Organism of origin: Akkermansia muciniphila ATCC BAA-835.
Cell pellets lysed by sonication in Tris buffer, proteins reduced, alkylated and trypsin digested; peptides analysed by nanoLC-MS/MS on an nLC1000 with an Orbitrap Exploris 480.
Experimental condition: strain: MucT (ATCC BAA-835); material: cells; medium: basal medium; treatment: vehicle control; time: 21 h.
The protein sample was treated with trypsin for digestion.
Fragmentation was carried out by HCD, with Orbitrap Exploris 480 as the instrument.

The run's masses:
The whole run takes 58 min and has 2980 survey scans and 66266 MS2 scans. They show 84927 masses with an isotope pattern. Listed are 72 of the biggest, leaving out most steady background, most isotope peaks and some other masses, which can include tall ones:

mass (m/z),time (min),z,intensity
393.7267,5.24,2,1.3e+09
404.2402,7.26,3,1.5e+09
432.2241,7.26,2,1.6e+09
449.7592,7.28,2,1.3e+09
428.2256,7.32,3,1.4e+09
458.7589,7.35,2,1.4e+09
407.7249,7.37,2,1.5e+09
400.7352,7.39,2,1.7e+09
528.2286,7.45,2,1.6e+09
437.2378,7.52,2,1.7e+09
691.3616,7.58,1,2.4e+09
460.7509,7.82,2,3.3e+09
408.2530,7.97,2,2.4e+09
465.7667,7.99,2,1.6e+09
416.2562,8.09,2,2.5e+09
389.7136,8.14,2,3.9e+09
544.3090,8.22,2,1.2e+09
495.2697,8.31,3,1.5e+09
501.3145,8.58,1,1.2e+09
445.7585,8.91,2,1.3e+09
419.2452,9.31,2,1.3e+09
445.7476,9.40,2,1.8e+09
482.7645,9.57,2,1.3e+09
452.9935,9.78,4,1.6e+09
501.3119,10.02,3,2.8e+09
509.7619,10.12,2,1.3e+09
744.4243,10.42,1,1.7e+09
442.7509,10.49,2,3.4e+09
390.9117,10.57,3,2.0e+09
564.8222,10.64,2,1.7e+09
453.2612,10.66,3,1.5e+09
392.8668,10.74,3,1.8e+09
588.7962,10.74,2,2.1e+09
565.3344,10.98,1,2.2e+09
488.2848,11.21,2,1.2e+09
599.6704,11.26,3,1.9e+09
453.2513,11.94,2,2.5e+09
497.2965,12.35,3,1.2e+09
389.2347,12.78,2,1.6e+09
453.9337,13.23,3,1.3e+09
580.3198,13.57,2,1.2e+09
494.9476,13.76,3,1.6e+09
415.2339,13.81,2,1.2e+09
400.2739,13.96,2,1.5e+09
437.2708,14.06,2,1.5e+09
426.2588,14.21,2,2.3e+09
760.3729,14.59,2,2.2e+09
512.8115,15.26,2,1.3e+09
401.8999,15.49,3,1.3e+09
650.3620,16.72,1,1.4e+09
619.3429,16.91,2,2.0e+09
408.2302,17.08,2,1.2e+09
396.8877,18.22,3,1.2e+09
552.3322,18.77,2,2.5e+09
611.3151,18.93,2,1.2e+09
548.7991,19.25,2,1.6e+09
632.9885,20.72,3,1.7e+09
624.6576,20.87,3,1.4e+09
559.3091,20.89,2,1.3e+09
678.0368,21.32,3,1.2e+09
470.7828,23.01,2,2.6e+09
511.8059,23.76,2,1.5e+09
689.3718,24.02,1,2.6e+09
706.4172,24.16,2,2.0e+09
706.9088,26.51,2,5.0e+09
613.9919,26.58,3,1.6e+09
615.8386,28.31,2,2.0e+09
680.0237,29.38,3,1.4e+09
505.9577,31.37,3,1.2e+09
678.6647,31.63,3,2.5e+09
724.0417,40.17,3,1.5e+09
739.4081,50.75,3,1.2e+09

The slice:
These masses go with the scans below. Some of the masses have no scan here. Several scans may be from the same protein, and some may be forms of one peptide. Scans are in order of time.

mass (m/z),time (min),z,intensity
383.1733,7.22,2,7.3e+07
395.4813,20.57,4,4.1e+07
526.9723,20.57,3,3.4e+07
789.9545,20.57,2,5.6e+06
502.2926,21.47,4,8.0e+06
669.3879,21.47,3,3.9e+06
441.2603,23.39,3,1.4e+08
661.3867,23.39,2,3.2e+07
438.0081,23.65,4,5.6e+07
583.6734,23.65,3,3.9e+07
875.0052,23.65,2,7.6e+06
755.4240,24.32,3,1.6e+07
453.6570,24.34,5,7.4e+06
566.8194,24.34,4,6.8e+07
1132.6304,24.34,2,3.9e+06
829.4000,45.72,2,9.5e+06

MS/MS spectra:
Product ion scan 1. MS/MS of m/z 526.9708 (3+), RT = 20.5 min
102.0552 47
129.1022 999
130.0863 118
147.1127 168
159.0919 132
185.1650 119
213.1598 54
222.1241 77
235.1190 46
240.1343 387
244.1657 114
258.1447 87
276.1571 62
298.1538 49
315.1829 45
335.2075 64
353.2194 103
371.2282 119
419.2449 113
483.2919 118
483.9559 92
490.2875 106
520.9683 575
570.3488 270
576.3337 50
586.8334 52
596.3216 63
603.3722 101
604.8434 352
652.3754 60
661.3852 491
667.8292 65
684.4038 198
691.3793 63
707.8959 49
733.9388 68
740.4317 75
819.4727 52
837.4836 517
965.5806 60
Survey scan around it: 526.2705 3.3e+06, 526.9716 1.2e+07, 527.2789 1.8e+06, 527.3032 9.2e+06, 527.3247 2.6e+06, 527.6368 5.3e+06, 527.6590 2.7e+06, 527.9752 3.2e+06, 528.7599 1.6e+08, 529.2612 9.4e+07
Hits:
* EKLGWKPHITLEK	confident
Protein: UDP-glucuronate decarboxylase (Amuc_1726, B2UMI8)
Explained peaks:
147.1127 → y1
276.1571 → y2
490.2875 → y4
603.3722 → y5
740.4317 → y6
837.4836 → y7
419.2449 → y7^2
965.5806 → y8
483.2919 → y8^2
576.3337 → y9^2
604.8434 → y10^2
661.3852 → y11^2
483.9559 → y12^3
258.1447 → b2
371.2282 → b3
652.3754 → b11^2
129.1022 → y1-18
130.0863 → y1-17
819.4727 → y7-18
240.1343 → b2-18
353.2194 → b3-18
596.3216 → b5-18
586.8334 → b10-18^2
707.8959 → b12-18^2
102.0552 → a1
520.9683 → prec-18^3
235.1190 → PH internal
315.1829 → WK internal
691.3793 → PHITLE internal
159.0919 → imm W

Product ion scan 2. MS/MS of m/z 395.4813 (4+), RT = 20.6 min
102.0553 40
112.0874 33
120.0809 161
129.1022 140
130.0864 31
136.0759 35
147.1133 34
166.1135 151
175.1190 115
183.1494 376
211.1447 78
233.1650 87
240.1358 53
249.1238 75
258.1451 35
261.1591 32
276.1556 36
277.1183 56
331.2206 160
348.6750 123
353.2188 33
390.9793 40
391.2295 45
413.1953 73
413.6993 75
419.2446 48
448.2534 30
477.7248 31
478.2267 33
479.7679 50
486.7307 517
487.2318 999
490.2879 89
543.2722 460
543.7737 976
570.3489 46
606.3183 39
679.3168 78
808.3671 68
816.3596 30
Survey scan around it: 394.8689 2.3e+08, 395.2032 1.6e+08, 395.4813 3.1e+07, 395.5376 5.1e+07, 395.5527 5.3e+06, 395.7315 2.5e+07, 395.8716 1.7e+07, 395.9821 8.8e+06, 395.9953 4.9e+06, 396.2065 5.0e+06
Same neutral mass as scan 1, at another charge and at about the same time. Recurring here: that scan's b2, y1, y2, y4 and y7^2.
Hits:
* EKLGWKPHITLEK	probable
Protein: UDP-glucuronate decarboxylase (Amuc_1726, B2UMI8)
Explained peaks:
147.1133 → y1
276.1556 → y2
490.2879 → y4
419.2446 → y7^2
258.1451 → b2
129.1022 → y1-18
130.0864 → y1-17
240.1358 → b2-18
353.2188 → b3-18
479.7679 → b8-18^2
102.0553 → a1
390.9793 → prec-18^4
391.2295 → prec-18^4 isotope

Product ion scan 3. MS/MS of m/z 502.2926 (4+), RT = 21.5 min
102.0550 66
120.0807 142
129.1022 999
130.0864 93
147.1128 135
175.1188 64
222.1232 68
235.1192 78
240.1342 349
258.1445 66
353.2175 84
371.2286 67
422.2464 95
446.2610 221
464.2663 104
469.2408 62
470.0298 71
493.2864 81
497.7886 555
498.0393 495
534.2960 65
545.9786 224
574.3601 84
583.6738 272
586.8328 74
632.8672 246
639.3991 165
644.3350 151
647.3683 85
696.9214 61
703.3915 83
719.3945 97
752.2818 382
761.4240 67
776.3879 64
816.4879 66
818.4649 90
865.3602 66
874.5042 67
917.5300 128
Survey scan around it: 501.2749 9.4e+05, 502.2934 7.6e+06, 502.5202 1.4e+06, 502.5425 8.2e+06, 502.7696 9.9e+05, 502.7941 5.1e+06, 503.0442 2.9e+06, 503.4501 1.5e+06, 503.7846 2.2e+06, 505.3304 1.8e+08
Relative to scan 2, the neutral mass is about 427.25 Da heavier. Recurring here: scan 2's b2 and y1. Shifted by that mass, divided by the ion's charge: that scan's y2 to 703.3915 (y6 here), y4 to 917.5300 (y8 here), y7^2 to 632.8672 (y11^2 here).
Hits:
* EKLGWKPHITLEKGLEK	confident
Protein: UDP-glucuronate decarboxylase (Amuc_1726, B2UMI8)
Explained peaks:
147.1128 → y1
446.2610 → y4
574.3601 → y5
703.3915 → y6
816.4879 → y7
917.5300 → y8
632.8672 → y11^2
422.2464 → y11^3
818.4649 → y14^2
545.9786 → y14^3
583.6738 → y15^3
470.0298 → y16^4
258.1445 → b2
371.2286 → b3
129.1022 → y1-18
130.0864 → y1-17
240.1342 → b2-18
353.2175 → b3-18
586.8328 → b10-18^2
102.0550 → a1
497.7886 → prec-18^4
498.0393 → prec-17^4
235.1192 → PH internal

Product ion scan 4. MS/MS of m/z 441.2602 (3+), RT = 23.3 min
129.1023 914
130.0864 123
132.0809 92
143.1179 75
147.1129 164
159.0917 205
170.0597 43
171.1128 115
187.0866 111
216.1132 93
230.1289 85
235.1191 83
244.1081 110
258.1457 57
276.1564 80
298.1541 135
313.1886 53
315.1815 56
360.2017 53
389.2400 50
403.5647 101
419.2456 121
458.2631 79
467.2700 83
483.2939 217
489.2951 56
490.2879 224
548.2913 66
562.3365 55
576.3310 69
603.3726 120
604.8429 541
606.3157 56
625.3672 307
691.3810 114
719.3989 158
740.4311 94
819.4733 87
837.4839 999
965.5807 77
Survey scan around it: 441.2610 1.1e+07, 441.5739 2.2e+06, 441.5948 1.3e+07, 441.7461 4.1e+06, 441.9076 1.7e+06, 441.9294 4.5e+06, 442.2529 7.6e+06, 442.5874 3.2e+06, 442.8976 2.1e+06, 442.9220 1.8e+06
Compared with scan 1, this peptide measures about 257.13 Da lighter. The peaks in common include scan 1's y5, y6, y7, y7^2, y8, y8^2, y9^2 and y10^2.
Hits:
* LGWKPHITLEK	confident
Protein: UDP-glucuronate decarboxylase (Amuc_1726, B2UMI8)
Explained peaks:
147.1129 → y1
276.1564 → y2
389.2400 → y3
490.2879 → y4
603.3726 → y5
740.4311 → y6
837.4839 → y7
419.2456 → y7^2
965.5807 → y8
483.2939 → y8^2
576.3310 → y9^2
604.8429 → y10^2
403.5647 → y10^3
171.1128 → b2
719.3989 → b6
360.2017 → b6^2
467.2700 → b8^2
129.1023 → y1-18
130.0864 → y1-17
258.1457 → y2-18
819.4733 → y7-18
458.2631 → b8-18^2
143.1179 → a2
216.1132 → GW-28 internal
235.1191 → PH internal
244.1081 → GW internal
315.1815 → WK internal
562.3365 → PHITL internal
691.3810 → PHITLE internal
159.0917 → imm W

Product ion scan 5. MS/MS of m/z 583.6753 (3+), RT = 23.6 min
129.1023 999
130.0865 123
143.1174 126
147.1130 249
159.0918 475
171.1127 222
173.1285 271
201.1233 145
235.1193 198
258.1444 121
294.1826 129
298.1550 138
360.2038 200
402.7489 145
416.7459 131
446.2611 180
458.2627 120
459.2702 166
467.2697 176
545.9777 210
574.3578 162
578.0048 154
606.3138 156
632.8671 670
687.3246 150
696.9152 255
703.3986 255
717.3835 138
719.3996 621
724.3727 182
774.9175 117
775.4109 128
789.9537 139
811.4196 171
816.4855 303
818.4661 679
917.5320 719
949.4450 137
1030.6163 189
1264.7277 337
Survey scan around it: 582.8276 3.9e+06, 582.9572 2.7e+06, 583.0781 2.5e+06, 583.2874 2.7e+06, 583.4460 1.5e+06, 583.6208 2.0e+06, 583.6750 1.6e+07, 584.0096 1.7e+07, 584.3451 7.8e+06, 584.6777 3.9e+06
Against scan 3, this peptide measures about 257.14 Da lighter. Recurring here: scan 3's y4, y5, y6, y7, y8, y11^2, y14^2 and y14^3.
Hits:
* LGWKPHITLEKGLEK	confident
Protein: UDP-glucuronate decarboxylase (Amuc_1726, B2UMI8)
Explained peaks:
147.1130 → y1
446.2611 → y4
574.3578 → y5
703.3986 → y6
816.4855 → y7
917.5320 → y8
459.2702 → y8^2
1030.6163 → y9
1264.7277 → y11
632.8671 → y11^2
696.9152 → y12^2
789.9537 → y13^2
818.4661 → y14^2
545.9777 → y14^3
171.1127 → b2
719.3996 → b6
360.2038 → b6^2
416.7459 → b7^2
467.2697 → b8^2
129.1023 → y1-18
130.0865 → y1-17
258.1444 → y2-18
458.2627 → b8-18^2
143.1174 → a2
578.0048 → prec-17^3
235.1193 → PH internal
159.0918 → imm W

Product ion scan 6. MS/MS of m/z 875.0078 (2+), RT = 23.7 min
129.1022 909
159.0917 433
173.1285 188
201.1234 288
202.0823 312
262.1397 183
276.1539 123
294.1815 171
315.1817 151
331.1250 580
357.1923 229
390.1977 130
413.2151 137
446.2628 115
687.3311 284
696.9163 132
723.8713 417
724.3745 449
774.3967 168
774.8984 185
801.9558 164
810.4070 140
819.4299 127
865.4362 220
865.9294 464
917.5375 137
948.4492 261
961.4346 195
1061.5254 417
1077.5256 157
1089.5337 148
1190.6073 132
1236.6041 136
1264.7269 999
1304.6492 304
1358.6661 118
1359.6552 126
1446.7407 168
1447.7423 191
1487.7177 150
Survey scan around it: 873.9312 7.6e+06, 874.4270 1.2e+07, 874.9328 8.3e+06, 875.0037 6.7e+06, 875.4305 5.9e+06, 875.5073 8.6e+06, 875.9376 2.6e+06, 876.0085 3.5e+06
The same neutral mass as scan 5, in a different charge state and at about the same time. Shared peaks include that scan's y4, y8, y11 and y12^2.
Hits:
* LGWKPHITLEKGLEK	probable
Protein: UDP-glucuronate decarboxylase (Amuc_1726, B2UMI8)
Explained peaks:
276.1539 → y2
446.2628 → y4
917.5375 → y8
1264.7269 → y11
696.9163 → y12^2
357.1923 → b3
801.9558 → b14^2
129.1022 → y1-18
159.0917 → imm W

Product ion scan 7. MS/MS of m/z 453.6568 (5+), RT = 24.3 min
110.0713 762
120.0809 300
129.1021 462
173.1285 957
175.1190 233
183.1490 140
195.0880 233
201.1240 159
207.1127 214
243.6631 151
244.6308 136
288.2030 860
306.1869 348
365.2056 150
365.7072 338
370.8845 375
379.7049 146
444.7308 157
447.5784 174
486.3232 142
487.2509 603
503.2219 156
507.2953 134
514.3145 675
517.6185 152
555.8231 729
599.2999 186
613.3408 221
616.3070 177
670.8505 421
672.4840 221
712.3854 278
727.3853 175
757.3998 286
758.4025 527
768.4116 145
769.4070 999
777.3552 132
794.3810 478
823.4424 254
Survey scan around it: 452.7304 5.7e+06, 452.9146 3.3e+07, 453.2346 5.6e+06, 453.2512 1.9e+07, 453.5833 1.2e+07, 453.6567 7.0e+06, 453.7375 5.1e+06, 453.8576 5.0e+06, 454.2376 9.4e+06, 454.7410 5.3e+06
Hits:
* TVFRPLPLDDPTQRKPDIR	confident
Protein: UDP-glucuronate decarboxylase (Amuc_1726, B2UMI8)
Explained peaks:
175.1190 → y1
288.2030 → y2
507.2953 → y8^2
555.8231 → y9^2
370.8845 → y9^3
613.3408 → y10^2
670.8505 → y11^2
727.3853 → y12^2
517.6185 → y13^3
201.1240 → b2
173.1285 → a2
514.3145 → FRPL internal
120.0809 → imm F

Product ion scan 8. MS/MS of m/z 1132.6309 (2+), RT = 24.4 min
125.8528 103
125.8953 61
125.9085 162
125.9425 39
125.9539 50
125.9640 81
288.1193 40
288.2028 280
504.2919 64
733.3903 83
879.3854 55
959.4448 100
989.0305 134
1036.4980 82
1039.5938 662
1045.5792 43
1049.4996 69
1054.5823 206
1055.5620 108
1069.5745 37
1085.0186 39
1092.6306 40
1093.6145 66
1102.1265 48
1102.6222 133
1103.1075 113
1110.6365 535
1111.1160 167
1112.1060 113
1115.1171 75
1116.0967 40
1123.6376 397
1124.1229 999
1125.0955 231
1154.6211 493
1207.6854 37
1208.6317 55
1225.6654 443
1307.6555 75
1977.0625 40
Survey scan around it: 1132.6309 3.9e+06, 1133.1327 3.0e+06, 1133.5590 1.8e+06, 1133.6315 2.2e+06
Hits:
* TVFRPLPLDDPTQRKPDIR	probable
Protein: UDP-glucuronate decarboxylase (Amuc_1726, B2UMI8)
Explained peaks:
288.2028 → y2
1110.6365 → y9
1225.6654 → y10
504.2919 → b4
1039.5938 → b9
1154.6211 → b10
1977.0625 → b17
989.0305 → b17^2
1045.5792 → b18^2
1092.6306 → y9-18
1093.6145 → y9-17
1208.6317 → y10-17
1124.1229 → prec-17^2

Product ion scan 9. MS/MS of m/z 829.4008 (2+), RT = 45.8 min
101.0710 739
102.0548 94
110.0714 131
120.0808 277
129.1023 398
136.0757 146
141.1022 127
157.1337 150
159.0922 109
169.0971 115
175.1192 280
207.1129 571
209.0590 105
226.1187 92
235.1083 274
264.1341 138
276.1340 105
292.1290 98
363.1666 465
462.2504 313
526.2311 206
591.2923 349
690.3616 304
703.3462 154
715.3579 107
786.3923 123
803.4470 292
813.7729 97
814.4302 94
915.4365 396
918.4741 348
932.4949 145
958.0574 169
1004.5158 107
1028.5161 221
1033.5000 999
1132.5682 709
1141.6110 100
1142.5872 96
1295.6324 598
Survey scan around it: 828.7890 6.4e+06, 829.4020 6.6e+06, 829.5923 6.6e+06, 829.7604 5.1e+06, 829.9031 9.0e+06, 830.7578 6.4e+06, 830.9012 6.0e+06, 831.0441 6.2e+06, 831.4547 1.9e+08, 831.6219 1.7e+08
Hits:
* SFQYVDDLVEGMVR	confident
Protein: UDP-glucuronate decarboxylase (Amuc_1726, B2UMI8)
Explained peaks:
175.1192 → y1
462.2504 → y4
591.2923 → y5
690.3616 → y6
803.4470 → y7
918.4741 → y8
1033.5000 → y9
1132.5682 → y10
1295.6324 → y11
235.1083 → b2
363.1666 → b3
526.2311 → b4
703.3462 → y12-18^2
207.1129 → a2
264.1341 → QY-28 internal
276.1340 → FQ internal
292.1290 → QY internal
101.0710 → imm Q
102.0548 → imm E
120.0808 → imm F
136.0757 → imm Y

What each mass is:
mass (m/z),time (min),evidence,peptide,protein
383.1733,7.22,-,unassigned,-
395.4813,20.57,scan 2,EKLGWKPHITLEK,UDP-glucuronate decarboxylase (B2UMI8)
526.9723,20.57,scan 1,EKLGWKPHITLEK,UDP-glucuronate decarboxylase (B2UMI8)
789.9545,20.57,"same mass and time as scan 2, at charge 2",EKLGWKPHITLEK,UDP-glucuronate decarboxylase (B2UMI8)
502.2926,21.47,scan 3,EKLGWKPHITLEKGLEK,UDP-glucuronate decarboxylase (B2UMI8)
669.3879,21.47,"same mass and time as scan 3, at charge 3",EKLGWKPHITLEKGLEK,UDP-glucuronate decarboxylase (B2UMI8)
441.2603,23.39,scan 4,LGWKPHITLEK,UDP-glucuronate decarboxylase (B2UMI8)
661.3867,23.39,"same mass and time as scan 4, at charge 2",LGWKPHITLEK,UDP-glucuronate decarboxylase (B2UMI8)
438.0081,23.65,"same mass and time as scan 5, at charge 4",LGWKPHITLEKGLEK,UDP-glucuronate decarboxylase (B2UMI8)
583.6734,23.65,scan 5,LGWKPHITLEKGLEK,UDP-glucuronate decarboxylase (B2UMI8)
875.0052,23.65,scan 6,LGWKPHITLEKGLEK,UDP-glucuronate decarboxylase (B2UMI8)
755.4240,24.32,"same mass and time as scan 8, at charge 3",TVFRPLPLDDPTQRKPDIR,UDP-glucuronate decarboxylase (B2UMI8)
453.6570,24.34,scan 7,TVFRPLPLDDPTQRKPDIR,UDP-glucuronate decarboxylase (B2UMI8)
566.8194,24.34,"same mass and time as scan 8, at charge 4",TVFRPLPLDDPTQRKPDIR,UDP-glucuronate decarboxylase (B2UMI8)
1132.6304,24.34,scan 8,TVFRPLPLDDPTQRKPDIR,UDP-glucuronate decarboxylase (B2UMI8)
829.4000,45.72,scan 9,SFQYVDDLVEGMVR,UDP-glucuronate decarboxylase (B2UMI8)

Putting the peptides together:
- Scans 1, 2, 3, 4, 5, 6, 7, 8 and 9: 6 peptides of UDP-glucuronate decarboxylase (Amuc_1726, B2UMI8). These scans cover residues 212-225, 263-281 and 285-301 of its 310 residues.